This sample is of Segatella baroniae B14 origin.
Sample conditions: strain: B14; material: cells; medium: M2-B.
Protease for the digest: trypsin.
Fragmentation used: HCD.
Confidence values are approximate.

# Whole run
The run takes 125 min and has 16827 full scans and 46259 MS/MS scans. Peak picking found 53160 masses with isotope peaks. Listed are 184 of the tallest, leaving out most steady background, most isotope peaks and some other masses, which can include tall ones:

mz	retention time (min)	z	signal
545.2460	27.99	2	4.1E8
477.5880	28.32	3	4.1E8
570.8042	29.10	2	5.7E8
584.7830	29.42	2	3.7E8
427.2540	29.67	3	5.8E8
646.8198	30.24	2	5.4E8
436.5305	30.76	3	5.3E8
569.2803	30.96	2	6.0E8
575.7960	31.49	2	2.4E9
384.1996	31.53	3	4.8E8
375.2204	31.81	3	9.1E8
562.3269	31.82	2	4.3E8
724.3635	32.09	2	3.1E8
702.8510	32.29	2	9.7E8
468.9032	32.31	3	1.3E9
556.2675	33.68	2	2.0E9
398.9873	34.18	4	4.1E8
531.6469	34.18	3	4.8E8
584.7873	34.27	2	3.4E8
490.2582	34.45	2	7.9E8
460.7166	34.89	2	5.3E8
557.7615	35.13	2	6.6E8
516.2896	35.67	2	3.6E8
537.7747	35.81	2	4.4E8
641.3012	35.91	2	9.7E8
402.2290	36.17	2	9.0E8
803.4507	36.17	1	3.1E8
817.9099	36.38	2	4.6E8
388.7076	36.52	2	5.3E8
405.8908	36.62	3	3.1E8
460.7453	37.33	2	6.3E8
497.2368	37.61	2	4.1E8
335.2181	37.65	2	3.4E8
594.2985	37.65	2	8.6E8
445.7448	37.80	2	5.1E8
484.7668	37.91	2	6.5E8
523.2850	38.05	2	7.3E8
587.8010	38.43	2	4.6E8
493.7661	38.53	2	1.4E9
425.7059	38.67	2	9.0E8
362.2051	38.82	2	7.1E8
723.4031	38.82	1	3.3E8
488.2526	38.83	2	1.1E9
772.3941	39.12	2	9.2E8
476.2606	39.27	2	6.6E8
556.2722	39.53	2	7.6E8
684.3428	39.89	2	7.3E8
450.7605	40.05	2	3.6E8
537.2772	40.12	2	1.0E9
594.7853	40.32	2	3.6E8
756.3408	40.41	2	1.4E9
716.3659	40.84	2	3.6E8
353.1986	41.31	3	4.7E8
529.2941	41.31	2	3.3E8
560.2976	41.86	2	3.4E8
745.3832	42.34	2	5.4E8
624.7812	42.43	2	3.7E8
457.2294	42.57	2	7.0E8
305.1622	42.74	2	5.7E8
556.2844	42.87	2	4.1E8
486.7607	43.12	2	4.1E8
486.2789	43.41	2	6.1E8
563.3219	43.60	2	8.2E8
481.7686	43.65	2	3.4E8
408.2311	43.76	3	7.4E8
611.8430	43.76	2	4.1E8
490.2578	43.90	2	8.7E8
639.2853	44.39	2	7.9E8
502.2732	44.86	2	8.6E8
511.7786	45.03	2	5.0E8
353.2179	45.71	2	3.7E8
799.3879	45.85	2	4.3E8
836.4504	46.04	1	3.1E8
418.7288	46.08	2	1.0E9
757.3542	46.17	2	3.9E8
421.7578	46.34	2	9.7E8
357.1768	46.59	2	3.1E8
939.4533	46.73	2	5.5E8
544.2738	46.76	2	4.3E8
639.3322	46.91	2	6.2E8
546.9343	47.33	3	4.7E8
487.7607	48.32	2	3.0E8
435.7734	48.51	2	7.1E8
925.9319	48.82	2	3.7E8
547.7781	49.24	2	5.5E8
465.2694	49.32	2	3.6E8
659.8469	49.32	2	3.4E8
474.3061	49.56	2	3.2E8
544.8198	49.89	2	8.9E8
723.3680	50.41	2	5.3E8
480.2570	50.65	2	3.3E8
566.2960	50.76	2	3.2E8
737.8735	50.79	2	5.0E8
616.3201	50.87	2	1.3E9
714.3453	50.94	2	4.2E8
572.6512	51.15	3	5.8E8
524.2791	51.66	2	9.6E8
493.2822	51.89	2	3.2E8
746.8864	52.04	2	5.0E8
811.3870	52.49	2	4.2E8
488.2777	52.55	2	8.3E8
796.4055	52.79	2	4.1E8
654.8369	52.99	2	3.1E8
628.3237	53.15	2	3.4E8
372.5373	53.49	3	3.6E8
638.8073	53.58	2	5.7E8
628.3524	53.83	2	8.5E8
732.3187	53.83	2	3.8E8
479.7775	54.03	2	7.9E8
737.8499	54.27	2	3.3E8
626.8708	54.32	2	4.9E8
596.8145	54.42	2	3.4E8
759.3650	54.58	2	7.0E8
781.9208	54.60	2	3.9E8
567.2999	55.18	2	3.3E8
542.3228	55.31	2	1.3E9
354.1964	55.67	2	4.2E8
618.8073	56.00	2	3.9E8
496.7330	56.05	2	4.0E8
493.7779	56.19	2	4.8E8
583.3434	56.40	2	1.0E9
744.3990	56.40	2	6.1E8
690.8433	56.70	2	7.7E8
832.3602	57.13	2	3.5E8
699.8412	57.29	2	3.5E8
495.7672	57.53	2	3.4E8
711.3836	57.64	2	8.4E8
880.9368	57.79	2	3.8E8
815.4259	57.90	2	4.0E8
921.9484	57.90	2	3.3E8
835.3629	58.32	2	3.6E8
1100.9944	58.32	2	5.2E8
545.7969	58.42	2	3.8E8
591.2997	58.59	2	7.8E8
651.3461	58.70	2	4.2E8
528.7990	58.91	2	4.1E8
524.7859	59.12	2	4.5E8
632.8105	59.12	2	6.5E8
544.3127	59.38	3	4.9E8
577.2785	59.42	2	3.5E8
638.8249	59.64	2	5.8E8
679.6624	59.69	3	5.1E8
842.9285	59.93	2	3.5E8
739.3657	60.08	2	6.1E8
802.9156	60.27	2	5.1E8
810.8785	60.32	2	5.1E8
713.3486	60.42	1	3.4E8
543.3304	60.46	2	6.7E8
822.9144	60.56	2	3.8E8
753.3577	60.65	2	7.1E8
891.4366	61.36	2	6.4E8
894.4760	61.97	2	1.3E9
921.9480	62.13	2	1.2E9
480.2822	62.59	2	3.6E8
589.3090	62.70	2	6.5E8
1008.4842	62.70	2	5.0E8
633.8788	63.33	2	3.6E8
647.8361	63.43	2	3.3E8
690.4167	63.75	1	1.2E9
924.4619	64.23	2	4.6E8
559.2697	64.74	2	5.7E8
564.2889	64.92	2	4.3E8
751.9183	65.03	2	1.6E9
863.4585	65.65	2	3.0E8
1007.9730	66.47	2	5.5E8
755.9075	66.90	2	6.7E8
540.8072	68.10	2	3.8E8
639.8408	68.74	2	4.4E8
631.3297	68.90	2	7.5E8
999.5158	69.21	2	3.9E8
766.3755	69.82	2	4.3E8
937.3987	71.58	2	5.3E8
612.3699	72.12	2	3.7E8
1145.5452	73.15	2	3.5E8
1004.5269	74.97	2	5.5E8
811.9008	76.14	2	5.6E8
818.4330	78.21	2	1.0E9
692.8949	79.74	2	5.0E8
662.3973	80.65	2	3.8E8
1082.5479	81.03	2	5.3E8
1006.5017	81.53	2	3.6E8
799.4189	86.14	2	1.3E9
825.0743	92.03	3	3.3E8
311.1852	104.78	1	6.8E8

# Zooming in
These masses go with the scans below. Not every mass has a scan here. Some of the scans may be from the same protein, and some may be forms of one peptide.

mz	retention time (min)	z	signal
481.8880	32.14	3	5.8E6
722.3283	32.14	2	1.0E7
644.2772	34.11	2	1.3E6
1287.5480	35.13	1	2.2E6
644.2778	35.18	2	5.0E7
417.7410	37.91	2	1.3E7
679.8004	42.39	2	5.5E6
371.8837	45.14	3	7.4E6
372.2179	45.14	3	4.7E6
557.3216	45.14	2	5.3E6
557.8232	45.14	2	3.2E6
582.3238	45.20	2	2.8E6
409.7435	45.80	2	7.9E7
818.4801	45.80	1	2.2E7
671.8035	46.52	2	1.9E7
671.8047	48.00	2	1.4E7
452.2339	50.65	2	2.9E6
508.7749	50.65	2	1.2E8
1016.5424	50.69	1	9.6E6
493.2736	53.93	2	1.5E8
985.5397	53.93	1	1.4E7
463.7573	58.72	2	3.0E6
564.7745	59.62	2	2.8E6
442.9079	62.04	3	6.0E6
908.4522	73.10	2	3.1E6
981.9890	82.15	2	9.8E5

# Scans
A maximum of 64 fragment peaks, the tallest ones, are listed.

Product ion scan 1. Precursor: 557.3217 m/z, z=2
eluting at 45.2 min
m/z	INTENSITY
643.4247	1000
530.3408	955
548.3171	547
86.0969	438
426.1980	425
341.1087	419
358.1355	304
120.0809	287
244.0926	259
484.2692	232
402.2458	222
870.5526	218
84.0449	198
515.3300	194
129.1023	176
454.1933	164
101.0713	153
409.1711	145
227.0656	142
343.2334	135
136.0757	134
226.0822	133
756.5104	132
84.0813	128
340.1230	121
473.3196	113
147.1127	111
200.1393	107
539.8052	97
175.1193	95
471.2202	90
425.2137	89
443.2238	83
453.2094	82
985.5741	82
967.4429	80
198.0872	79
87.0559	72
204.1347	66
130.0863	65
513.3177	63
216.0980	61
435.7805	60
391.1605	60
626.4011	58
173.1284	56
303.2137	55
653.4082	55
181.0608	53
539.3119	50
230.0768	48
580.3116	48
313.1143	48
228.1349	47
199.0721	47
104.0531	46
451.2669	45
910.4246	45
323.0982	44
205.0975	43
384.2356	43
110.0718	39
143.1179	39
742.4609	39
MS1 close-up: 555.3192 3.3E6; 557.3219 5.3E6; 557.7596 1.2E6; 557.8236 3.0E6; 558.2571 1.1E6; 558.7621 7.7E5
Fragment annotation:
mz,ion
147.1127,y1+ +K
303.2137,y2+ +R
473.3196,y4+ +GI
530.3408,y5+ +G
643.4247,y6+ +L
756.5104,y7+ +I
870.5526,y8+ +N
435.7805,y8++
985.5741,y9+ +D
244.0926,b2+ +QD
358.1355,b3+ +N
471.2202,b4+ +I
484.2692,b9++
129.1023,y1-H2O+
130.0863,y1-NH3+
513.3177,y5-NH3+
626.4011,y6-NH3+
226.0822,b2-H2O+
227.0656,b2-NH3+
340.1230,b3-H2O+
341.1087,b3-NH3+
453.2094,b4-H2O+
454.1933,b4-NH3+
101.0713,a1+
216.0980,a2+
443.2238,a4+
548.3171,precursor-H2O++
200.1393,internal NI-CO
228.1349,internal NI
230.0768,internal DN
384.2356,internal GGIR
84.0449,immonium Q-NH3
84.0813,immonium K-NH3
86.0969,immonium L/I
87.0559,immonium N
Proposed sequence: QDNILGGIRK
Estimated confidence: secure, 99%
Further peaks fit a co-eluting peptide: FGSNEEYIR, 2+, precursor 557.76. Ions: y1+ 175.1193, b2+ 205.0975, y3+ 451.2669, y4+ 580.3116, y7+ 910.4246, y8+ 967.4429

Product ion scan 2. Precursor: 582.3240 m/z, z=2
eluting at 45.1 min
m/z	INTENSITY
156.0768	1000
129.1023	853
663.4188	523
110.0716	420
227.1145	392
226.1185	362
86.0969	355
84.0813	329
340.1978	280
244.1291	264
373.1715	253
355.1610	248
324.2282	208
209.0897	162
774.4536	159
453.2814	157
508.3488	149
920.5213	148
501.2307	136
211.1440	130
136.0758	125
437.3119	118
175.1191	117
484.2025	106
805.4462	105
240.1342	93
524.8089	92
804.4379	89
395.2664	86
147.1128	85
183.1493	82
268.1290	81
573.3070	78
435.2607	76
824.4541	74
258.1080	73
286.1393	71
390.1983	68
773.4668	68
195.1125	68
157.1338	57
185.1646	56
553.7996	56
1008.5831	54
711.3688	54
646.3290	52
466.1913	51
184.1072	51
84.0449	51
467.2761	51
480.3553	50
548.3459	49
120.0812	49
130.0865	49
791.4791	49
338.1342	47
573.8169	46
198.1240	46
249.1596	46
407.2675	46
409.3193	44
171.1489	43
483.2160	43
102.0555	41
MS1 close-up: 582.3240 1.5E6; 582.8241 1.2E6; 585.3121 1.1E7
Fragment annotation:
mz,ion
156.0768,y1+ +H
227.1145,y2+ +A
340.1978,y3+ +L
453.2814,y4+ +I
663.4188,y6+ +PI
791.4791,y7+ +Q
920.5213,y8+ +E
524.8089,y9++ +K
244.1291,b2+ +DK
373.1715,b3+ +E
501.2307,b4+ +Q
711.3688,b6+ +PI
824.4541,b7+ +I
1008.5831,b9+ +LA
774.4536,y7-NH3+
226.1185,b2-H2O+
355.1610,b3-H2O+
483.2160,b4-H2O+
484.2025,b4-NH3+
573.8169,precursor-NH3++
183.1493,internal PI-CO
211.1440,internal PI
258.1080,internal EQ
324.2282,internal PII
437.3119,internal PIIL
508.3488,internal PIILA
84.0449,immonium E-H2O
84.0813,immonium K-NH3
86.0969,immonium L/I
102.0555,immonium E
110.0716,immonium H
Proposed sequence: DKEQPIILAH
Estimated confidence: secure, 99%

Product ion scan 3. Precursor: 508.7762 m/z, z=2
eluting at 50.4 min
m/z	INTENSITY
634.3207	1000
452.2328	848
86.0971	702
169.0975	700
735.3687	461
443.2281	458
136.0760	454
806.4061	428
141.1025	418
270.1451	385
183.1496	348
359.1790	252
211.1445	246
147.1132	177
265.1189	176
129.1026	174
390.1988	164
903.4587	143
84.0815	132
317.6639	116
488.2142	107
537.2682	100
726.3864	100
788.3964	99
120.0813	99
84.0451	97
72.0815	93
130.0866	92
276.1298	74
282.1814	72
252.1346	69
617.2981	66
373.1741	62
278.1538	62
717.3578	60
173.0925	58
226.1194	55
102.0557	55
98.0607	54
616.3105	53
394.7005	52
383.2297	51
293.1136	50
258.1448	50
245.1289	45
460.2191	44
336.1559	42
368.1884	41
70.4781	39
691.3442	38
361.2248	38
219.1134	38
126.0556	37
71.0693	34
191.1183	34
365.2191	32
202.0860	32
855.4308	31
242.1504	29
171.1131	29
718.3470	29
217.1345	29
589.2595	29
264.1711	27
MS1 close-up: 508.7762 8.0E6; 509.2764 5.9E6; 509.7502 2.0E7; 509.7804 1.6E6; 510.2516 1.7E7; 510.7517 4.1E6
Fragment annotation:
mz,ion
147.1132,y1+ +K
390.1988,y3+ +NE
537.2682,y4+ +F
634.3207,y5+ +P
317.6639,y5++
735.3687,y6+ +T
368.1884,y6++
806.4061,y7+ +A
903.4587,y8+ +P
452.2328,y8++
211.1445,b2+ +LP
282.1814,b3+ +A
383.2297,b4+ +T
129.1026,y1-H2O+
130.0866,y1-NH3+
258.1448,y2-H2O+
373.1741,y3-NH3+
616.3105,y5-H2O+
617.2981,y5-NH3+
717.3578,y6-H2O+
718.3470,y6-NH3+
359.1790,y6-H2O++
788.3964,y7-H2O+
394.7005,y7-H2O++
443.2281,y8-H2O++
264.1711,b3-H2O+
365.2191,b4-H2O+
183.1496,a2+
141.1025,internal PA-CO
169.0975,internal PA
173.0925,internal AT
217.1345,internal PF-CO
245.1289,internal PF
252.1346,internal PAT-H2O
270.1451,internal PAT
460.2191,internal TPFN
488.2142,internal PFNE
84.0451,immonium E-H2O
84.0815,immonium K-NH3
86.0971,immonium L/I
102.0557,immonium E
120.0813,immonium F
Proposed sequence: LPATPFNEK
Estimated confidence: secure, 99%

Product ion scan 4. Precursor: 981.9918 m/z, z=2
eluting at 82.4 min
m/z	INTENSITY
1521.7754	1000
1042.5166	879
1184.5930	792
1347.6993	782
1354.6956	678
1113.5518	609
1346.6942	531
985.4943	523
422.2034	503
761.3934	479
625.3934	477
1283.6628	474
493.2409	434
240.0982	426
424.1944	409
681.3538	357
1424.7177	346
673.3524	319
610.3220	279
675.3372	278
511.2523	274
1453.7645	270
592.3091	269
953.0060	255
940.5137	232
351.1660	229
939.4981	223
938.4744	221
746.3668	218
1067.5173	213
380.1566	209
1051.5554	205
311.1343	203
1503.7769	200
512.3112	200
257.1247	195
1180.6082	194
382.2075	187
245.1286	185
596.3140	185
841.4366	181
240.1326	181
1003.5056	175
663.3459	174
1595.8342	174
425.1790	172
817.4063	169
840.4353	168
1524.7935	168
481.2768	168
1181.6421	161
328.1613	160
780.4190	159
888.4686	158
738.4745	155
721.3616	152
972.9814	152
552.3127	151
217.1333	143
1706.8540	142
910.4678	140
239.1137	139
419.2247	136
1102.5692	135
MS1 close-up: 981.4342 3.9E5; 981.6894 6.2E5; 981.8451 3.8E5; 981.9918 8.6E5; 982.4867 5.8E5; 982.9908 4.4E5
Fragment annotation:
mz,ion
721.3616,y6+
1067.5173,y10+
1180.6082,y11+ +L
1424.7177,y13+ +PF
1521.7754,y14+ +P
761.3934,y14++
1706.8540,y16+ +AN
257.1247,b2+ +QQ
328.1613,b3+ +A
1503.7769,y14-H2O+
239.1137,b2-H2O+
240.0982,b2-NH3+
311.1343,b3-NH3+
424.1944,b4-H2O+
425.1790,b4-NH3+
817.4063,b16-NH3++
972.9814,precursor-H2O++
Proposed sequence: QQANPPFLSATSHIGTFF
Estimated confidence: probable, 90%

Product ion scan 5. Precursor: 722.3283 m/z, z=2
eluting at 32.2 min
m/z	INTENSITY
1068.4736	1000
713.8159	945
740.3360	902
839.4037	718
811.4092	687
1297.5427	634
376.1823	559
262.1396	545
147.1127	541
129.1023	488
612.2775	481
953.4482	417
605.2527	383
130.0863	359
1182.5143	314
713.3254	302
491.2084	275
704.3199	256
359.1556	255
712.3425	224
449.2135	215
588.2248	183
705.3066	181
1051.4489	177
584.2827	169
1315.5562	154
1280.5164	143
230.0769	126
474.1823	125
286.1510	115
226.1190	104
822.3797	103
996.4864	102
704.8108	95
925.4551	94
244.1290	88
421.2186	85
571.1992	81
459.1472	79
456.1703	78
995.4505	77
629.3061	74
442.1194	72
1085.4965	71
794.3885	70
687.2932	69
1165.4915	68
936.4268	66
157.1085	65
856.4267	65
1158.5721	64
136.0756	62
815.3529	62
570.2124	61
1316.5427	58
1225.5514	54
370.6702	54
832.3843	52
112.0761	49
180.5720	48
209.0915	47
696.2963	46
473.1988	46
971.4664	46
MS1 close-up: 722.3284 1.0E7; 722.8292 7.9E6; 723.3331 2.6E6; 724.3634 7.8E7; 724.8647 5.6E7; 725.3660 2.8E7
Fragment annotation:
mz,ion
147.1127,y1+ +K
262.1396,y2+ +D
376.1823,y3+ +N
491.2084,y4+ +D
605.2527,y5+ +N
704.3199,y6+ +V
832.3843,y7+ +Q
995.4505,y8+ +Y
286.1510,b2+ +RE
449.2135,b3+ +Y
612.2775,b4+ +Y
740.3360,b5+ +Q
370.6702,b5++
839.4037,b6+ +V
953.4482,b7+ +N
1068.4736,b8+ +D
1182.5143,b9+ +N
1297.5427,b10+ +D
129.1023,y1-H2O+
130.0863,y1-NH3+
244.1290,y2-H2O+
359.1556,y3-NH3+
473.1988,y4-H2O+
474.1823,y4-NH3+
588.2248,y5-NH3+
687.2932,y6-NH3+
815.3529,y7-NH3+
822.3797,b6-NH3+
936.4268,b7-NH3+
1051.4489,b8-NH3+
1165.4915,b9-NH3+
1280.5164,b10-NH3+
421.2186,a3+
584.2827,a4+
712.3425,a5+
811.4092,a6+
925.4551,a7+
713.3254,precursor-H2O++
713.8159,precursor-NH3++
230.0769,internal ND
459.1472,internal NDND
136.0756,immonium Y
Proposed sequence: REYYQVNDNDK
Estimated confidence: secure, 99%

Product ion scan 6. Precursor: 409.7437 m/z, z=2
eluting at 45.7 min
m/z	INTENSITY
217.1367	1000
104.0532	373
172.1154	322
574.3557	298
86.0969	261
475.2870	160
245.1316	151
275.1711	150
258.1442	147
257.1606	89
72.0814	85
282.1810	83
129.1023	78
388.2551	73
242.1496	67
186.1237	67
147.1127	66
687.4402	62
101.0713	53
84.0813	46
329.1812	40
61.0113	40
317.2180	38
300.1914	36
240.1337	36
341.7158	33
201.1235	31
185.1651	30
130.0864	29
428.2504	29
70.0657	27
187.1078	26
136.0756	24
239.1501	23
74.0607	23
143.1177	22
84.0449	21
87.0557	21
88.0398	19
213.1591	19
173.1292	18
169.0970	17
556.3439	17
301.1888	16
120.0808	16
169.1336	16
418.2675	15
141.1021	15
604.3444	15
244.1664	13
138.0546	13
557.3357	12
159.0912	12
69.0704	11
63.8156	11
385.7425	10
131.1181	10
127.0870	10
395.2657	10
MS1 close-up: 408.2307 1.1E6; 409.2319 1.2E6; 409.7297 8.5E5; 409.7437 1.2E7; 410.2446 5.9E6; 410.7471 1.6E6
Fragment annotation:
mz,ion
147.1127,y1+ +K
275.1711,y2+ +Q
388.2551,y3+ +I
475.2870,y4+ +S
574.3557,y5+ +V
687.4402,y6+ +I
245.1316,b2+ +MI
129.1023,y1-H2O+
130.0864,y1-NH3+
257.1606,y2-H2O+
258.1442,y2-NH3+
556.3439,y5-H2O+
217.1367,a2+
169.0970,internal VS-H2O
173.1292,internal SI-CO
185.1651,internal IV-CO
187.1078,internal VS
201.1235,internal SI
213.1591,internal IV
242.1496,internal IQ
282.1810,internal IVS-H2O
300.1914,internal IVS
329.1812,internal SIQ
428.2504,internal VSIQ
72.0814,immonium V
84.0449,immonium Q-NH3
84.0813,immonium K-NH3
86.0969,immonium L/I
101.0713,immonium Q
104.0532,immonium M
Proposed sequence: MIVSIQK
Estimated confidence: secure, 99%

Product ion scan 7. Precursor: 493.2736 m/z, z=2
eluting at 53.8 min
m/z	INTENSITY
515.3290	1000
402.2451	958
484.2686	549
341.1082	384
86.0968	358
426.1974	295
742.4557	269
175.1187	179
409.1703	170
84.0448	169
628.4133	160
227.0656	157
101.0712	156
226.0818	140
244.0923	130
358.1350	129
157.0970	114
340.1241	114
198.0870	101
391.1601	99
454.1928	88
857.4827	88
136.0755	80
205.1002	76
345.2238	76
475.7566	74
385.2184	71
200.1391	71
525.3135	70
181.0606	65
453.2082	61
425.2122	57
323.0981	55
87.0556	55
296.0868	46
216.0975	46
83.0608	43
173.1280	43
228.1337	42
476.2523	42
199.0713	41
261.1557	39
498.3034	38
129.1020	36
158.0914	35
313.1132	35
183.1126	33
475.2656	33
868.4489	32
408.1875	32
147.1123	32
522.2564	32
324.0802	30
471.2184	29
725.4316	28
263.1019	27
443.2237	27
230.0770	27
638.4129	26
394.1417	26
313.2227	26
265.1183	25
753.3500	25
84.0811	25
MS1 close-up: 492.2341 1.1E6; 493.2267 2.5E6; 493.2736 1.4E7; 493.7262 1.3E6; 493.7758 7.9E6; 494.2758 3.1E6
Relative to scan 1, the neutral mass is about 128.10 Da lighter. Recurring here: scan 1's b2+, b3+ and b4+. Shifted by that mass: that scan's y2+ to 175.1187 (y1+ here), y4+ to 345.2238 (y3+ here), y5+ to 402.2451 (y4+ here), y6+ to 515.3290 (y5+ here), y7+ to 628.4133 (y6+ here).
Fragment annotation:
mz,ion
175.1187,y1+ +R
345.2238,y3+ +GI
402.2451,y4+ +G
515.3290,y5+ +L
628.4133,y6+ +I
742.4557,y7+ +N
857.4827,y8+ +D
244.0923,b2+ +QD
358.1350,b3+ +N
471.2184,b4+ +I
158.0914,y1-NH3+
385.2184,y4-NH3+
498.3034,y5-NH3+
725.4316,y7-NH3+
226.0818,b2-H2O+
227.0656,b2-NH3+
340.1241,b3-H2O+
341.1082,b3-NH3+
453.2082,b4-H2O+
454.1928,b4-NH3+
101.0712,a1+
216.0975,a2+
443.2237,a4+
484.2686,precursor-H2O++
200.1391,internal NI-CO
228.1337,internal NI
230.0770,internal DN
84.0448,immonium Q-NH3
86.0968,immonium L/I
87.0556,immonium N
Proposed sequence: QDNILGGIR
Estimated confidence: secure, 99%

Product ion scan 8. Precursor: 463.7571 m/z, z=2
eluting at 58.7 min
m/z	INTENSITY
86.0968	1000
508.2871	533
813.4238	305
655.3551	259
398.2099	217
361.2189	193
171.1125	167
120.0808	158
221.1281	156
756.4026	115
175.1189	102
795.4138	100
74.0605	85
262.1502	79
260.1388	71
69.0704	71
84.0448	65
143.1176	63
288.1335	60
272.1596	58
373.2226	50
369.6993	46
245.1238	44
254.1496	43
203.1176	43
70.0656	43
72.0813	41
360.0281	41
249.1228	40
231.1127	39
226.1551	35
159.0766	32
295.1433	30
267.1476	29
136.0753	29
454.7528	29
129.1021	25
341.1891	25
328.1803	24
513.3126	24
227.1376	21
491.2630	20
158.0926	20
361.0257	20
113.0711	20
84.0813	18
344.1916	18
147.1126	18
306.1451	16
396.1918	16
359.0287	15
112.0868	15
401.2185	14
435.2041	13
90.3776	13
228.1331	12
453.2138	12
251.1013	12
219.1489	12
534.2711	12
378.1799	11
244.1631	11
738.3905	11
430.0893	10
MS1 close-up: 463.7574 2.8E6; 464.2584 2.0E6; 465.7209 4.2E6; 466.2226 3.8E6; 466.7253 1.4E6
Fragment annotation:
mz,ion
175.1189,y1+ +R
262.1502,y2+ +S
361.2189,y3+ +V
508.2871,y4+ +F
655.3551,y5+ +F
328.1803,y5++
756.4026,y6+ +T
813.4238,y7+ +G
171.1125,b2+ +IG
272.1596,b3+ +T
158.0926,y1-NH3+
245.1238,y2-NH3+
344.1916,y3-NH3+
491.2630,y4-NH3+
738.3905,y6-H2O+
369.6993,y6-H2O++
795.4138,y7-H2O+
398.2099,y7-H2O++
254.1496,b3-H2O+
401.2185,b4-H2O+
143.1176,a2+
244.1631,a3+
454.7528,precursor-H2O++
159.0766,internal GT
221.1281,internal TF-CO
231.1127,internal TF-H2O
249.1228,internal TF
267.1476,internal FF-CO
288.1335,internal GTF-H2O
295.1433,internal FF
306.1451,internal GTF
378.1799,internal TFF-H2O
396.1918,internal TFF
453.2138,internal GTFF
72.0813,immonium V
74.0605,immonium T
86.0968,immonium L/I
112.0868,immonium R-NH3
120.0808,immonium F
Proposed sequence: IGTFFVSR
Estimated confidence: secure, 99%

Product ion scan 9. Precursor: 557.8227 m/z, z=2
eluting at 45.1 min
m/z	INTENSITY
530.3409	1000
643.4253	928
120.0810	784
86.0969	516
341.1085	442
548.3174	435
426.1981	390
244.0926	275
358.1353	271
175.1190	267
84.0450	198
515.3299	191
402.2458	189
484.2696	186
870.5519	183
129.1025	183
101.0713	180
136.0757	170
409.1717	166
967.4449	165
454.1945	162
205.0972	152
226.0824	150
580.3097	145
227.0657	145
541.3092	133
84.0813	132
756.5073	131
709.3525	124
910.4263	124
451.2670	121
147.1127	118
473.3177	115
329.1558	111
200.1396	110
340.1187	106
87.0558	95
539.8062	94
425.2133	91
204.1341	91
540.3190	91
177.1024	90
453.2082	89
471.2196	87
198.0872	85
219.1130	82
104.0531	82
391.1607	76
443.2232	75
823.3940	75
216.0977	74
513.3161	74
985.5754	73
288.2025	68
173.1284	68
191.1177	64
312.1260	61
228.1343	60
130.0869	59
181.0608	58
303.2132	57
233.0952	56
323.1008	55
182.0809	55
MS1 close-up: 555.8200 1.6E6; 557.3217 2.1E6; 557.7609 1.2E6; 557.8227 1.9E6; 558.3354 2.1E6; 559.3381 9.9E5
Fragment annotation:
mz,ion
147.1127,y1+ +K
303.2132,y2+ +R
473.3177,y4+ +GI
530.3409,y5+ +G
643.4253,y6+ +L
756.5073,y7+ +I
870.5519,y8+ +N
985.5754,y9+ +D
244.0926,b2+ +QD
358.1353,b3+ +N
471.2196,b4+ +I
484.2696,b9++
129.1025,y1-H2O+
130.0869,y1-NH3+
513.3161,y5-NH3+
226.0824,b2-H2O+
227.0657,b2-NH3+
341.1085,b3-NH3+
453.2082,b4-H2O+
454.1945,b4-NH3+
101.0713,a1+
216.0977,a2+
443.2232,a4+
548.3174,precursor-H2O++
200.1396,internal NI-CO
228.1343,internal NI
84.0450,immonium Q-NH3
84.0813,immonium K-NH3
86.0969,immonium L/I
87.0558,immonium N
Proposed sequence: QDNILGGIRK with an M+1 precursor
Estimated confidence: secure, 99%

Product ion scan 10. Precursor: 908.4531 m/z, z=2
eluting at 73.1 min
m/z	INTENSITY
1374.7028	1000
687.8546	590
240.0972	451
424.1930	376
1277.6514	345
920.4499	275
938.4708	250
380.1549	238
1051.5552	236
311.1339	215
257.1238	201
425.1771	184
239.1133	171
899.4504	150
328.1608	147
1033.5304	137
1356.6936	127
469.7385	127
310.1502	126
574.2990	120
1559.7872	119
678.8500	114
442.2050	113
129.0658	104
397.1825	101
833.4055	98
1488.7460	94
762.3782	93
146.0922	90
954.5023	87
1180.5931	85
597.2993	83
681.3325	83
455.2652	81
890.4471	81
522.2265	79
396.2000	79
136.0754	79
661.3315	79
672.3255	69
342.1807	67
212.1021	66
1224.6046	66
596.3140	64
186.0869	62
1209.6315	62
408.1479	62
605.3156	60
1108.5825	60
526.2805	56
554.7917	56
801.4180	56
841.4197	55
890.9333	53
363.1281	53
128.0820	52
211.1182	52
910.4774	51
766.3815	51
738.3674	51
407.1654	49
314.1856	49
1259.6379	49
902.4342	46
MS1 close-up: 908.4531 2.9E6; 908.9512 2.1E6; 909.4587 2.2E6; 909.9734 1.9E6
Compared with scan 4, the neutral mass is about 147.08 Da lighter. Shared peaks include scan 4's b2+ and b3+. Moved by the same mass, divided by the ion's charge: scan 4's y10+ to 920.4499 (y9+ here), y11+ to 1033.5304 (y10+ here), y13+ to 1277.6514 (y12+ here), y14+ to 1374.7028 (y13+ here), y14++ to 687.8546 (y13++ here).
Fragment annotation:
mz,ion
574.2990,y5+
661.3315,y6+ +S
762.3782,y7+ +T
833.4055,y8+ +A
920.4499,y9+ +S
1033.5304,y10+ +L
1180.5931,y11+ +F
1277.6514,y12+ +P
1374.7028,y13+ +P
687.8546,y13++
1488.7460,y14+ +N
1559.7872,y15+ +A
257.1238,b2+ +QQ
328.1608,b3+ +A
442.2050,b4+ +N
902.4342,y9-H2O+
1259.6379,y12-H2O+
1356.6936,y13-H2O+
678.8500,y13-H2O++
239.1133,b2-H2O+
240.0972,b2-NH3+
310.1502,b3-H2O+
311.1339,b3-NH3+
424.1930,b4-H2O+
425.1771,b4-NH3+
522.2265,b5-NH3+
1224.6046,b12-H2O+
681.3325,b13-H2O++
738.3674,b14-NH3++
766.3815,b15-H2O++
899.4504,precursor-H2O++
186.0869,internal AN
212.1021,internal NP
342.1807,internal PPF
397.1825,internal ATSH
455.2652,internal PPFL
Proposed sequence: QQANPPFLSATSHIGTF
Estimated confidence: secure, 99%

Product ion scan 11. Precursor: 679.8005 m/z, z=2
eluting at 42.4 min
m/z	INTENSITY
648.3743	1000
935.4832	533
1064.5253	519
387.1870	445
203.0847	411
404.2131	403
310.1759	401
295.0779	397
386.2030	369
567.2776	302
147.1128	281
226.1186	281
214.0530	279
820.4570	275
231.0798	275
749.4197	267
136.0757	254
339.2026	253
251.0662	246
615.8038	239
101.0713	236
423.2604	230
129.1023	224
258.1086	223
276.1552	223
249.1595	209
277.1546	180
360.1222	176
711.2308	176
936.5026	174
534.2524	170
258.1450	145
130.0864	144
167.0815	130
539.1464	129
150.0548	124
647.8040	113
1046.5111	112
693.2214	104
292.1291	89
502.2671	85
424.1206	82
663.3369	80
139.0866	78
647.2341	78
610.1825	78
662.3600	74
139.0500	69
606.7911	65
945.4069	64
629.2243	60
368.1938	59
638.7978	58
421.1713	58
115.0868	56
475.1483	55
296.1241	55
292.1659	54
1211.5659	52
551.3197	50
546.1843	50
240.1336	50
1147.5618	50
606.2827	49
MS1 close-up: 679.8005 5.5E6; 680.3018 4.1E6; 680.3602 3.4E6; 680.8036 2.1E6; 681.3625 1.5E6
Fragment annotation:
mz,ion
147.1128,y1+ +K
310.1759,y2+ +Y
423.2604,y3+ +L
551.3197,y4+ +Q
648.3743,y5+ +P
749.4197,y6+ +T
820.4570,y7+ +A
935.4832,y8+ +D
1064.5253,y9+ +E
1211.5659,y10+ +M[+15.9949]
606.2827,y10++
295.0779,b2+ +M[+15.9949]M[+15.9949]
424.1206,b3+ +E
539.1464,b4+ +D
610.1825,b5+ +A
711.2308,b6+ +T
129.1023,y1-H2O+
130.0864,y1-NH3+
292.1659,y2-H2O+
1046.5111,y9-H2O+
1147.5618,y10-CH4SO+
231.0798,b2-CH4SO+
360.1222,b3-CH4SO+
475.1483,b4-CH4SO+
546.1843,b5-CH4SO+
647.2341,b6-CH4SO+
693.2214,b6-H2O+
647.8040,precursor-CH4SO++
226.1186,internal PQ
249.1595,internal LY-CO
277.1546,internal LY
339.2026,internal PQL
502.2671,internal PQLY
101.0713,immonium Q
136.0757,immonium Y
Proposed sequence: M[+15.9949]M[+15.9949]EDATPQLYK
Estimated confidence: secure, 99%

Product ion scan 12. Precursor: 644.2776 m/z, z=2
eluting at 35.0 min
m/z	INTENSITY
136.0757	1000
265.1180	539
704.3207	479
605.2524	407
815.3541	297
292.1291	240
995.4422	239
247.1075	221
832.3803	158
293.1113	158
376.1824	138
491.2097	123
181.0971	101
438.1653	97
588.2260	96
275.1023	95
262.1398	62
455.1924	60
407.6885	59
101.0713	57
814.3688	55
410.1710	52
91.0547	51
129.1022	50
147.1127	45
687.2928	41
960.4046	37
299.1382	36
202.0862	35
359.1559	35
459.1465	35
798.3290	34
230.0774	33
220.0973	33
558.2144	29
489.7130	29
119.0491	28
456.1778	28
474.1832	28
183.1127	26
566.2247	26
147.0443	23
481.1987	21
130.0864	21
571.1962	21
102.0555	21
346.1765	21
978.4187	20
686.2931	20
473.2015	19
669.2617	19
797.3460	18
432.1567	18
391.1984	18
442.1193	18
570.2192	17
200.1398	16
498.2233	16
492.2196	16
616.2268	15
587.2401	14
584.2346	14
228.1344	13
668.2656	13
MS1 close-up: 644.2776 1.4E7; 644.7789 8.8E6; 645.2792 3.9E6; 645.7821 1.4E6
Against scan 5, this peptide measures about 156.10 Da lighter. The peaks in common include scan 5's y1+, y2+, y3+, y4+, y5+, y6+, y7+ and y8+. Moved by the same mass: scan 5's b3+ to 293.1113 (b2+ here), b4+ to 456.1778 (b3+ here), b5+ to 584.2346 (b4+ here), b7+ to 797.3460 (b6+ here).
Fragment annotation:
mz,ion
147.1127,y1+ +K
262.1398,y2+ +D
376.1824,y3+ +N
491.2097,y4+ +D
605.2524,y5+ +N
704.3207,y6+ +V
832.3803,y7+ +Q
995.4422,y8+ +Y
498.2233,y8++
293.1113,b2+ +EY
456.1778,b3+ +Y
584.2346,b4+ +Q
797.3460,b6+ +VN
129.1022,y1-H2O+
130.0864,y1-NH3+
359.1559,y3-NH3+
473.2015,y4-H2O+
474.1832,y4-NH3+
587.2401,y5-H2O+
588.2260,y5-NH3+
687.2928,y6-NH3+
814.3688,y7-H2O+
815.3541,y7-NH3+
407.6885,y7-H2O++
978.4187,y8-NH3+
489.7130,y8-NH3++
275.1023,b2-H2O+
438.1653,b3-H2O+
566.2247,b4-H2O+
102.0555,a1+
265.1180,a2+
200.1398,internal QV-CO
228.1344,internal QV
230.0774,internal ND
292.1291,internal YQ
391.1984,internal YQV
455.1924,internal YYQ
459.1465,internal NDND
101.0713,immonium Q
136.0757,immonium Y
Proposed sequence: EYYQVNDNDK
Estimated confidence: secure, 99%

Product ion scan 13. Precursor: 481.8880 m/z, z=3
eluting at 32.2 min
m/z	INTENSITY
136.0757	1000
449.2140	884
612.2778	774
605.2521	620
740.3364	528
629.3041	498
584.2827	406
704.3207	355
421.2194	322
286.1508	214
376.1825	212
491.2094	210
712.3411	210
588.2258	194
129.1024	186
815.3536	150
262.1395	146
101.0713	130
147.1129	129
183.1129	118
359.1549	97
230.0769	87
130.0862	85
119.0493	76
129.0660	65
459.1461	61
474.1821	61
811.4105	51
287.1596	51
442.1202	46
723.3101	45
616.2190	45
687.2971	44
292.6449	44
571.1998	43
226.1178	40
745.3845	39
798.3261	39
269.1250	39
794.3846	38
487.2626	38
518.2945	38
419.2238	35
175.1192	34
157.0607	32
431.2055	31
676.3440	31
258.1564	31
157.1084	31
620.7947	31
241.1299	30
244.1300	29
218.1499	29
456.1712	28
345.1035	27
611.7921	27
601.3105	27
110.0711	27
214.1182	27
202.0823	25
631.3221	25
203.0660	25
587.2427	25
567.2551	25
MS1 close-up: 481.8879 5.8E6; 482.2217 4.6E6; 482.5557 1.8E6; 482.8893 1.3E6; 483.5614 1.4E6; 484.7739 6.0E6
The same neutral mass as scan 5, at another charge and at about the same time. Shared peaks include that scan's b4+, b5+, y1+, y2+, y3+, y4+, y5+ and y6+.
Fragment annotation:
mz,ion
147.1129,y1+ +K
262.1395,y2+ +D
376.1825,y3+ +N
491.2094,y4+ +D
605.2521,y5+ +N
704.3207,y6+ +V
286.1508,b2+ +RE
449.2140,b3+ +Y
612.2778,b4+ +Y
740.3364,b5+ +Q
129.1024,y1-H2O+
130.0862,y1-NH3+
244.1300,y2-H2O+
359.1549,y3-NH3+
474.1821,y4-NH3+
587.2427,y5-H2O+
588.2258,y5-NH3+
687.2971,y6-NH3+
815.3536,y7-NH3+
269.1250,b2-NH3+
431.2055,b3-H2O+
723.3101,b5-NH3+
258.1564,a2+
421.2194,a3+
584.2827,a4+
712.3411,a5+
202.0823,internal ND-CO
214.1182,internal VN
230.0769,internal ND
345.1035,internal DND
459.1461,internal NDND
101.0713,immonium Q
136.0757,immonium Y
Proposed sequence: REYYQVNDNDK
Estimated confidence: secure, 99%

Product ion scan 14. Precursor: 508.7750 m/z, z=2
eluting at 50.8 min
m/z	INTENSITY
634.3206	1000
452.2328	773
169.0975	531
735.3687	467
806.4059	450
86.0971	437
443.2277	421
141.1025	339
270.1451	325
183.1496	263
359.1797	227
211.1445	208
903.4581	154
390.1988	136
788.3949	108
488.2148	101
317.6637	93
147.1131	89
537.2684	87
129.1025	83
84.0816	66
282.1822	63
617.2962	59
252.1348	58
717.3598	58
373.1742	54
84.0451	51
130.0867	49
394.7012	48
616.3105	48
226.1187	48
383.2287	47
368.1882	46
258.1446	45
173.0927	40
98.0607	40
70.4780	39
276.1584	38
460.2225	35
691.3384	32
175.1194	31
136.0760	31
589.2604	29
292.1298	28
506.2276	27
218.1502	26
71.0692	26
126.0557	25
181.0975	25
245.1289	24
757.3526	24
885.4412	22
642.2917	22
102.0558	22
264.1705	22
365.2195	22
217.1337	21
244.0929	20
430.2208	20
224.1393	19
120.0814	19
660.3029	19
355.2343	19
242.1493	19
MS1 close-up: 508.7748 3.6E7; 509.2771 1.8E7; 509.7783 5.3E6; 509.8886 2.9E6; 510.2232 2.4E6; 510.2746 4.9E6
Same precursor as scan 3 and at about the same time. Recurring here: that scan's y4+, y5+, y5++, y6+, y6++, y7+, y8+ and y8++.
Fragment annotation:
mz,ion
147.1131,y1+ +K
276.1584,y2+ +E
390.1988,y3+ +N
537.2684,y4+ +F
634.3206,y5+ +P
317.6637,y5++
735.3687,y6+ +T
368.1882,y6++
806.4059,y7+ +A
903.4581,y8+ +P
452.2328,y8++
211.1445,b2+ +LP
282.1822,b3+ +A
383.2287,b4+ +T
129.1025,y1-H2O+
130.0867,y1-NH3+
258.1446,y2-H2O+
373.1742,y3-NH3+
616.3105,y5-H2O+
617.2962,y5-NH3+
717.3598,y6-H2O+
359.1797,y6-H2O++
788.3949,y7-H2O+
394.7012,y7-H2O++
885.4412,y8-H2O+
443.2277,y8-H2O++
264.1705,b3-H2O+
365.2195,b4-H2O+
183.1496,a2+
355.2343,a4+
141.1025,internal PA-CO
169.0975,internal PA
173.0927,internal AT
217.1337,internal PF-CO
244.0929,internal NE
245.1289,internal PF
252.1348,internal PAT-H2O
270.1451,internal PAT
460.2225,internal TPFN
488.2148,internal PFNE
84.0451,immonium E-H2O
84.0816,immonium K-NH3
86.0971,immonium L/I
102.0558,immonium E
120.0814,immonium F
Proposed sequence: LPATPFNEK
Estimated confidence: secure, 99%

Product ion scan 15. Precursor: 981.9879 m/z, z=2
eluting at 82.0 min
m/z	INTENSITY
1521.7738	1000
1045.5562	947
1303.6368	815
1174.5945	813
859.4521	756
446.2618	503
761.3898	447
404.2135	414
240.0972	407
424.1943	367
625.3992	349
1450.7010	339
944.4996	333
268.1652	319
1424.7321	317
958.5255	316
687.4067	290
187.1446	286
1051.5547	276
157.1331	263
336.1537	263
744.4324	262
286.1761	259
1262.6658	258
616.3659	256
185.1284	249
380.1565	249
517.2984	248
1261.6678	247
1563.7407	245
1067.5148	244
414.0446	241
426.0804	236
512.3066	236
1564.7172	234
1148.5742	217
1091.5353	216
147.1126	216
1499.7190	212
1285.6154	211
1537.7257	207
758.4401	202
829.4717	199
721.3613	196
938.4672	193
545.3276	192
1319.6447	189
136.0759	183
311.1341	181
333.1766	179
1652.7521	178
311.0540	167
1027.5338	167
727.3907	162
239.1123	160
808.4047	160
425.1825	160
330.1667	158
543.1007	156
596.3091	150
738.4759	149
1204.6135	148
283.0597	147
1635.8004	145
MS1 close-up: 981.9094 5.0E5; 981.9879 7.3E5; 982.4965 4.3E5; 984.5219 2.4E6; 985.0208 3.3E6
Same precursor as scan 4 and at about the same time. Recurring here: that scan's y6+, y10+, y13+, y14+ and y14++.
Fragment annotation:
mz,ion
721.3613,y6+
808.4047,y7+ +S
1067.5148,y10+ +SAT
1424.7321,y13+ +PFL
1521.7738,y14+ +P
761.3898,y14++
1635.8004,y15+ +N
239.1123,b2-H2O+
240.0972,b2-NH3+
311.1341,b3-NH3+
424.1943,b4-H2O+
425.1825,b4-NH3+
Proposed sequence: QQANPPFLSATSHIGTFF
Estimated confidence: probable, 90%

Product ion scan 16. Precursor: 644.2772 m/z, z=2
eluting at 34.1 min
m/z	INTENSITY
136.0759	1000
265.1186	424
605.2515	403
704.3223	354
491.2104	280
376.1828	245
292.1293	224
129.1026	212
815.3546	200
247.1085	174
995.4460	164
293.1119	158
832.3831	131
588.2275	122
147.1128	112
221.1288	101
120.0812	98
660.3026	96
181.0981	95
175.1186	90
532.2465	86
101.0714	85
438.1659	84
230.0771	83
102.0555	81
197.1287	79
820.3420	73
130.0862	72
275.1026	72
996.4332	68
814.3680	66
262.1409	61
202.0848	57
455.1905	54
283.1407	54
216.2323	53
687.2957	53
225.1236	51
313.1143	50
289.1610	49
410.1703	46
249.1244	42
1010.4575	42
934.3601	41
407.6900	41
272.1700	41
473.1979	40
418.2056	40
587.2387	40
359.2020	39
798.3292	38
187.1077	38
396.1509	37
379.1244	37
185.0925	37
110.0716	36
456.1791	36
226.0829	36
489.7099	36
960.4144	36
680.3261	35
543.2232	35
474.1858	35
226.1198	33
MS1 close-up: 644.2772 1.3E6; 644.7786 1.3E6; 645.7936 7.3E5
The same precursor as scan 12. Shared peaks include scan 12's y1+, y2+, y3+, y4+, y5+, y6+, y7+ and y8+.
Fragment annotation:
mz,ion
147.1128,y1+ +K
262.1409,y2+ +D
376.1828,y3+ +N
491.2104,y4+ +D
605.2515,y5+ +N
704.3223,y6+ +V
832.3831,y7+ +Q
995.4460,y8+ +Y
293.1119,b2+ +EY
456.1791,b3+ +Y
129.1026,y1-H2O+
130.0862,y1-NH3+
473.1979,y4-H2O+
474.1858,y4-NH3+
587.2387,y5-H2O+
588.2275,y5-NH3+
687.2957,y6-NH3+
814.3680,y7-H2O+
815.3546,y7-NH3+
407.6900,y7-H2O++
489.7099,y8-NH3++
275.1026,b2-H2O+
438.1659,b3-H2O+
102.0555,a1+
265.1186,a2+
202.0848,internal ND-CO
230.0771,internal ND
292.1293,internal YQ
455.1905,internal YYQ
101.0714,immonium Q
136.0759,immonium Y
Proposed sequence: EYYQVNDNDK
Estimated confidence: secure, 99%

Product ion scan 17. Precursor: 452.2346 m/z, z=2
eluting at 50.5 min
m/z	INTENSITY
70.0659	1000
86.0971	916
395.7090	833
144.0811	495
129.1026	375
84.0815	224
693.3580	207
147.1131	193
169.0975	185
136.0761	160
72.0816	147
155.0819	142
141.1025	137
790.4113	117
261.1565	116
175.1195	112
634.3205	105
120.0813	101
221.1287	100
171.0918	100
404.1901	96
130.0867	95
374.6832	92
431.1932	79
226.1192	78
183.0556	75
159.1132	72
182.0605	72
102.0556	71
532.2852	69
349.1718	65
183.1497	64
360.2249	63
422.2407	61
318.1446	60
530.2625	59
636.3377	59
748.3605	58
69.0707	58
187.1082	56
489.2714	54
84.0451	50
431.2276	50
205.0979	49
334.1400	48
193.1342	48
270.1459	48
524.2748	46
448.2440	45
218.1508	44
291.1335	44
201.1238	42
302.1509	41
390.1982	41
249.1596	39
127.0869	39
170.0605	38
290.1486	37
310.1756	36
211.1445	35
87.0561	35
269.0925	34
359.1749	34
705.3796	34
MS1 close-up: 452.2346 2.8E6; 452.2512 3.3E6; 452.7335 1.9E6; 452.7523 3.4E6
Fragment annotation:
mz,ion
147.1131,y1+ +K
390.1982,y3+ +NE
634.3205,y5+ +PF
169.0975,b2+ +PA
270.1459,b3+ +T
129.1026,y1-H2O+
130.0867,y1-NH3+
141.1025,a2+
359.1749,internal PFN
70.0659,immonium P
84.0451,immonium E-H2O
84.0815,immonium K-NH3
87.0561,immonium N
102.0556,immonium E
120.0813,immonium F
Proposed sequence: PATPFNEK
Estimated confidence: outside chance, 25%

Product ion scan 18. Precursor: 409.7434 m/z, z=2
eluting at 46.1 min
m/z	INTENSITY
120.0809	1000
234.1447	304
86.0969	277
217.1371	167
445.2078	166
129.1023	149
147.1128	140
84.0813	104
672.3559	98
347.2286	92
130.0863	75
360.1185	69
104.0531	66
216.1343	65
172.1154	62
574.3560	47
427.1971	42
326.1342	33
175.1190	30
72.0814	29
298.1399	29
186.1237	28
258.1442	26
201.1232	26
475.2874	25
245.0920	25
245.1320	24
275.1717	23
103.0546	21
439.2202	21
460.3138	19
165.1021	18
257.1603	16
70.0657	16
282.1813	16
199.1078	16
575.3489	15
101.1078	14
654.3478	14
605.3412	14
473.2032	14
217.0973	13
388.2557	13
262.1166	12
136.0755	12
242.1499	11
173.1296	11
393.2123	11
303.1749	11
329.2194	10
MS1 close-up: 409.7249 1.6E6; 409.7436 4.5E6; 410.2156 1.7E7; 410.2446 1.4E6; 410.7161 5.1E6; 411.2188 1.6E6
The same precursor as scan 6 and at about the same time. The peaks in common include that scan's b2+, y1+, y2+, y3+, y4+ and y5+.
Fragment annotation:
mz,ion
147.1128,y1+ +K
275.1717,y2+ +Q
388.2557,y3+ +I
475.2874,y4+ +S
574.3560,y5+ +V
245.1320,b2+ +MI
129.1023,y1-H2O+
130.0863,y1-NH3+
257.1603,y2-H2O+
258.1442,y2-NH3+
217.1371,a2+
72.0814,immonium V
84.0813,immonium K-NH3
86.0969,immonium L/I
101.1078,immonium K
104.0531,immonium M
Proposed sequence: MIVSIQK
Estimated confidence: secure, 99%

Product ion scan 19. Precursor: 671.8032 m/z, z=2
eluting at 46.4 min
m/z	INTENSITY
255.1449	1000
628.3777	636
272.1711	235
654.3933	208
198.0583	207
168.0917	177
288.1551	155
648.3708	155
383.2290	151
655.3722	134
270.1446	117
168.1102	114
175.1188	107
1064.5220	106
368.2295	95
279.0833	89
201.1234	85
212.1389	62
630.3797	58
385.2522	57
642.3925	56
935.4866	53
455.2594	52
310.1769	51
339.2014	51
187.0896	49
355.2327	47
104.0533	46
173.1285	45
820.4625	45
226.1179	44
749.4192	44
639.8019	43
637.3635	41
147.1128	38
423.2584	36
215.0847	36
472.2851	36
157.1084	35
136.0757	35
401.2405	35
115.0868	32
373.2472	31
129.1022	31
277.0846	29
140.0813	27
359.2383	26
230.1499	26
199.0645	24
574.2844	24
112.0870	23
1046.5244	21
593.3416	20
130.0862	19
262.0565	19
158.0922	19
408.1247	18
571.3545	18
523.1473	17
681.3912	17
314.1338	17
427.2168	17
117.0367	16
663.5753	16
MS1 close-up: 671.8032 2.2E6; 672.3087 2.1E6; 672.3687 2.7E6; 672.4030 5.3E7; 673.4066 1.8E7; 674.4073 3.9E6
Against scan 11, the neutral mass is about 15.99 Da lighter. Recurring here: scan 11's y1+, y2+, y3+, y5+, y6+, y7+, y8+ and y9+. Shifted by that mass: that scan's b2+ to 279.0833, b3+ to 408.1247, b4+ to 523.1473.
Fragment annotation:
mz,ion
147.1128,y1+ +K
310.1769,y2+ +Y
423.2584,y3+ +L
648.3708,y5+ +PQ
749.4192,y6+ +T
820.4625,y7+ +A
935.4866,y8+ +D
1064.5220,y9+ +E
279.0833,b2+ +MM[+15.9949]
408.1247,b3+ +E
523.1473,b4+ +D
129.1022,y1-H2O+
130.0862,y1-NH3+
1046.5244,y9-H2O+
215.0847,b2-CH4SO+
639.8019,precursor-CH4SO++
104.0533,immonium M
136.0757,immonium Y
Proposed sequence: MM[+15.9949]EDATPQLYK
Estimated confidence: uncertain, 50%
Lower-ranked matches: M[+15.9949]MEDATPQLYK (outside chance, 35%)
The peaks do not settle the modification site.

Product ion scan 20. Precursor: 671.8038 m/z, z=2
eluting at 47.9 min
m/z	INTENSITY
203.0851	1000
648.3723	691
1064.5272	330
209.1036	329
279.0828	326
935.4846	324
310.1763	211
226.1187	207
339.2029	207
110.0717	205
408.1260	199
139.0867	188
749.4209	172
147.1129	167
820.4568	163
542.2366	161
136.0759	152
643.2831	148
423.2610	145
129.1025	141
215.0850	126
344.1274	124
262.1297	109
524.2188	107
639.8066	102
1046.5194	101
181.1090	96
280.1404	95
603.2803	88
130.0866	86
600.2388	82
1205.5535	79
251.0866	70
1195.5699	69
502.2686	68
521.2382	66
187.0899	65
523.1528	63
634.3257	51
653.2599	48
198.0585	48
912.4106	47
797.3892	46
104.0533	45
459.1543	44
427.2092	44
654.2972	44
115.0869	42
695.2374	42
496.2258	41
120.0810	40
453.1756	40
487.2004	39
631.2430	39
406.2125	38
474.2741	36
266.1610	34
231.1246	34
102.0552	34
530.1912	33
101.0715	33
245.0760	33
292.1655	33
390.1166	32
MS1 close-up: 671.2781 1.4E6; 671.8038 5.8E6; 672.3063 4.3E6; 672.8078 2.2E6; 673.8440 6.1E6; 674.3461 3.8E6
Against scan 11, the neutral mass is about 15.99 Da lighter. The peaks in common include scan 11's y1+, y2+, y3+, y5+, y6+, y7+, y8+ and y9+. Shifted by that mass: scan 11's b2+ to 279.0828, b3+ to 408.1260, b4+ to 523.1528, b6+ to 695.2374, y10+ to 1195.5699.
Fragment annotation:
mz,ion
147.1129,y1+ +K
310.1763,y2+ +Y
423.2610,y3+ +L
648.3723,y5+ +PQ
749.4209,y6+ +T
820.4568,y7+ +A
935.4846,y8+ +D
1064.5272,y9+ +E
1195.5699,y10+ +M
279.0828,b2+ +M[+15.9949]M
408.1260,b3+ +E
523.1528,b4+ +D
695.2374,b6+ +AT
129.1025,y1-H2O+
130.0866,y1-NH3+
292.1655,y2-H2O+
1046.5194,y9-H2O+
215.0850,b2-CH4SO+
344.1274,b3-CH4SO+
390.1166,b3-H2O+
459.1543,b4-CH4SO+
530.1912,b5-CH4SO+
631.2430,b6-CH4SO+
251.0866,a2+
639.8066,precursor-CH4SO++
226.1187,internal PQ
245.0760,internal ED
339.2029,internal PQL
502.2686,internal PQLY
101.0715,immonium Q
102.0552,immonium E
104.0533,immonium M
136.0759,immonium Y
Proposed sequence: M[+15.9949]MEDATPQLYK
Estimated confidence: probable, 95%
Lower-ranked matches: MM[+15.9949]EDATPQLYK (outside chance, 5%)
The peaks do not settle the modification site.
Further peaks fit a co-eluting peptide: KHSFDENDQDYLDMQK, 3+, precursor 671.63. Ions: b2+ 266.1610, y3+ 406.2125, y4+ 521.2382, y5+ 634.3257, y6+ 797.3892, y7+ 912.4106

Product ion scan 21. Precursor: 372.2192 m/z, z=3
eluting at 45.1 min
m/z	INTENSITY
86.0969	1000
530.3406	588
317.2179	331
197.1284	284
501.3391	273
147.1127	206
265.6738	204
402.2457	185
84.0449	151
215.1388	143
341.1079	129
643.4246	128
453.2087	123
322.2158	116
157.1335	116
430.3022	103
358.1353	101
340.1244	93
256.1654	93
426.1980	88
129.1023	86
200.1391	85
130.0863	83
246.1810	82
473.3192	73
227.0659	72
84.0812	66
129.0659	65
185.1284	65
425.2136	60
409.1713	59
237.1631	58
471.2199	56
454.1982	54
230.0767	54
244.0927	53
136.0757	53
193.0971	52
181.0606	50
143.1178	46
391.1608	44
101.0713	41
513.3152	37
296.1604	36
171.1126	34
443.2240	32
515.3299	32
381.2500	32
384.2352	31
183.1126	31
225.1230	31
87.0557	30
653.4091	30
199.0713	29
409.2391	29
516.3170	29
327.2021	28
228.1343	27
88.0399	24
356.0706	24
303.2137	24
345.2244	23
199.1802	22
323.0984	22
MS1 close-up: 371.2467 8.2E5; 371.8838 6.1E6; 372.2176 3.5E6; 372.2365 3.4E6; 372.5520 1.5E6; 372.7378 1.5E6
Fragment annotation:
mz,ion
147.1127,y1+ +K
303.2137,y2+ +R
473.3192,y4+ +GI
237.1631,y4++
530.3406,y5+ +G
265.6738,y5++
643.4246,y6+ +L
322.2158,y6++
244.0927,b2+ +QD
358.1353,b3+ +N
471.2199,b4+ +I
129.1023,y1-H2O+
130.0863,y1-NH3+
200.1391,y3-NH3++
513.3152,y5-NH3+
227.0659,b2-NH3+
340.1244,b3-H2O+
341.1079,b3-NH3+
453.2087,b4-H2O+
101.0713,a1+
443.2240,a4+
143.1178,internal LG-CO
171.1126,internal LG
228.1343,internal NI
230.0767,internal DN
384.2352,internal GGIR
84.0449,immonium Q-NH3
84.0812,immonium K-NH3
86.0969,immonium L/I
87.0557,immonium N
88.0399,immonium D
Proposed sequence: QDNILGGIRK with an M+1 precursor
Estimated confidence: secure, 99%

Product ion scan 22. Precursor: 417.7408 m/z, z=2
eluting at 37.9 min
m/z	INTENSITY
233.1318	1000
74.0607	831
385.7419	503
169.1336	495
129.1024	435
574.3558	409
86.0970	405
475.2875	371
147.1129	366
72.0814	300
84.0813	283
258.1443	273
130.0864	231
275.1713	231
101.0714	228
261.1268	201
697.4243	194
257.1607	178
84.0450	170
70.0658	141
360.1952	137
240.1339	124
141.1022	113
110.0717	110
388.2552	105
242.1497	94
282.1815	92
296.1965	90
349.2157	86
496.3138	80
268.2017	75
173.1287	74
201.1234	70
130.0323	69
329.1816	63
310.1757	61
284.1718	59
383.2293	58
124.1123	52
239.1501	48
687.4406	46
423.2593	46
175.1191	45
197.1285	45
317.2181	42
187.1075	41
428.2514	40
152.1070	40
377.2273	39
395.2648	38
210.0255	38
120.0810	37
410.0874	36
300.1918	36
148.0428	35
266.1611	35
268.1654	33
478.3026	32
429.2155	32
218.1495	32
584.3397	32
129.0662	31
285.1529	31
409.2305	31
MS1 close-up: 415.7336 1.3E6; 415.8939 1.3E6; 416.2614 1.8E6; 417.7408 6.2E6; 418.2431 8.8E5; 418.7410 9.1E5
Against scan 6, the neutral mass is about 15.99 Da heavier. Shared peaks include scan 6's y1+, y2+, y3+, y4+, y5+ and y6+. Shifted by that mass: that scan's b2+ to 261.1268.
Fragment annotation:
mz,ion
147.1129,y1+ +K
275.1713,y2+ +Q
388.2552,y3+ +I
475.2875,y4+ +S
574.3558,y5+ +V
687.4406,y6+ +I
261.1268,b2+ +M[+15.9949]I
360.1952,b3+ +V
129.1024,y1-H2O+
130.0864,y1-NH3+
257.1607,y2-H2O+
258.1443,y2-NH3+
197.1285,b2-CH4SO+
296.1965,b3-CH4SO+
383.2293,b4-CH4SO+
429.2155,b4-H2O+
496.3138,b5-CH4SO+
233.1318,a2+
385.7419,precursor-CH4SO++
409.2305,precursor-NH3++
173.1287,internal SI-CO
187.1075,internal VS
201.1234,internal SI
242.1497,internal IQ
282.1815,internal IVS-H2O
300.1918,internal IVS
329.1816,internal SIQ
428.2514,internal VSIQ
72.0814,immonium V
84.0450,immonium Q-NH3
84.0813,immonium K-NH3
86.0970,immonium L/I
101.0714,immonium Q
Proposed sequence: M[+15.9949]IVSIQK
Estimated confidence: secure, 99%

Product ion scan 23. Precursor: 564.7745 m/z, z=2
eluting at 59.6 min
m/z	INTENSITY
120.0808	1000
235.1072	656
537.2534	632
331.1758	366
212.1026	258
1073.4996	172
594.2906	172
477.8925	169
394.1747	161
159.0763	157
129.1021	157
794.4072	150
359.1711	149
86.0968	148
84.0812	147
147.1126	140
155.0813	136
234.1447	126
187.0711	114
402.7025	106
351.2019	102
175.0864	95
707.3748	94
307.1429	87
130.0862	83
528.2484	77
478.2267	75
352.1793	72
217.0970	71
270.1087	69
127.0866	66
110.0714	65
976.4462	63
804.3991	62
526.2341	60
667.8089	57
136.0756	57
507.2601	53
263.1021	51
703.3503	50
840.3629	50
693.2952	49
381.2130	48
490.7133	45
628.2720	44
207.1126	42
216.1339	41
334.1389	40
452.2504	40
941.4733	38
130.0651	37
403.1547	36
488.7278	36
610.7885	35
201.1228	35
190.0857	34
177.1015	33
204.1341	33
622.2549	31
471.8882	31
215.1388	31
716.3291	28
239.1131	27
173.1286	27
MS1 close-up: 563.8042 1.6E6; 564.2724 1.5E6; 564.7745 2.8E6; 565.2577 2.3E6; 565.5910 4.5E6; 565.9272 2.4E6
Fragment annotation:
mz,ion
147.1126,y1+ +K
307.1429,y2+ +C[+57.0215]
394.1747,y3+ +S
507.2601,y4+ +I
594.2906,y5+ +S
707.3748,y6+ +L
794.4072,y7+ +S
941.4733,y8+ +F
187.0711,b2+ +DA
334.1389,b3+ +F
129.1021,y1-H2O+
130.0862,y1-NH3+
159.0763,a2+
84.0812,immonium K-NH3
86.0968,immonium L/I
120.0808,immonium F
Proposed sequence: DAFSLSISC[+57.0215]K with an M+1 precursor
Estimated confidence: secure, 99%

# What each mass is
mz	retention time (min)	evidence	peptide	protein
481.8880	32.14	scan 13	REYYQVNDNDK	Peptidase, M16 family (D8DUF2)
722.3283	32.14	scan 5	REYYQVNDNDK	Peptidase, M16 family (D8DUF2)
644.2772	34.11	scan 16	EYYQVNDNDK	Peptidase, M16 family (D8DUF2)
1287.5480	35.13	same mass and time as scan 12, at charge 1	EYYQVNDNDK	Peptidase, M16 family (D8DUF2)
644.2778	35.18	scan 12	EYYQVNDNDK	Peptidase, M16 family (D8DUF2)
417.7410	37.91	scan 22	M[+15.9949]IVSIQK	Peptidase, M16 family (D8DUF2)
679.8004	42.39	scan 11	M[+15.9949]M[+15.9949]EDATPQLYK	Peptidase, M16 family (D8DUF2)
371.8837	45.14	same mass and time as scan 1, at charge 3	QDNILGGIRK	Peptidase, M16 family (D8DUF2)
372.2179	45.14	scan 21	QDNILGGIRK with an M+1 precursor	Peptidase, M16 family (D8DUF2)
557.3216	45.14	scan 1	QDNILGGIRK	Peptidase, M16 family (D8DUF2)
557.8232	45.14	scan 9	QDNILGGIRK with an M+1 precursor	Peptidase, M16 family (D8DUF2)
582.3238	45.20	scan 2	DKEQPIILAH	Peptidase, M16 family (D8DUF2)
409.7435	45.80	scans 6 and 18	MIVSIQK	Peptidase, M16 family (D8DUF2)
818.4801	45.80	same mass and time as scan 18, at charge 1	MIVSIQK	Peptidase, M16 family (D8DUF2)
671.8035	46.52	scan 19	MM[+15.9949]EDATPQLYK (site uncertain)	Peptidase, M16 family (D8DUF2)
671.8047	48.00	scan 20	M[+15.9949]MEDATPQLYK (site uncertain)	Peptidase, M16 family (D8DUF2)
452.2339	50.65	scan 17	PATPFNEK (only a guess)	Peptidase, M16 family (D8DUF2), if the peptide is right
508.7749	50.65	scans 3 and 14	LPATPFNEK	Peptidase, M16 family (D8DUF2)
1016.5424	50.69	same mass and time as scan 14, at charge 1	LPATPFNEK	Peptidase, M16 family (D8DUF2)
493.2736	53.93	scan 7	QDNILGGIR	Peptidase, M16 family (D8DUF2)
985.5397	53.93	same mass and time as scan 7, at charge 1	QDNILGGIR	Peptidase, M16 family (D8DUF2)
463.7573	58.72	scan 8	IGTFFVSR	Peptidase, M16 family (D8DUF2)
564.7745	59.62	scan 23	DAFSLSISC[+57.0215]K with an M+1 precursor	Peptidase, M16 family (D8DUF2)
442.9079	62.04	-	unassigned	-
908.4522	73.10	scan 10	QQANPPFLSATSHIGTF	Peptidase, M16 family (D8DUF2)
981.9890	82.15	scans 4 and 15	QQANPPFLSATSHIGTFF	Peptidase, M16 family (D8DUF2)

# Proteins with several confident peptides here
- Scans 1, 2, 3, 4, 5, 6, 7, 8, 9, 10, 11, 12, 13, 14, 15, 16, 18, 19, 20, 21, 22 and 23: 12 peptides of Peptidase, M16 family (PBR_0432, D8DUF2, Segatella baroniae). These scans cover residues 174-184, 254-281, 286-294, 322-342 and 345-364 of its 940 residues. Scan 17 may belong here too.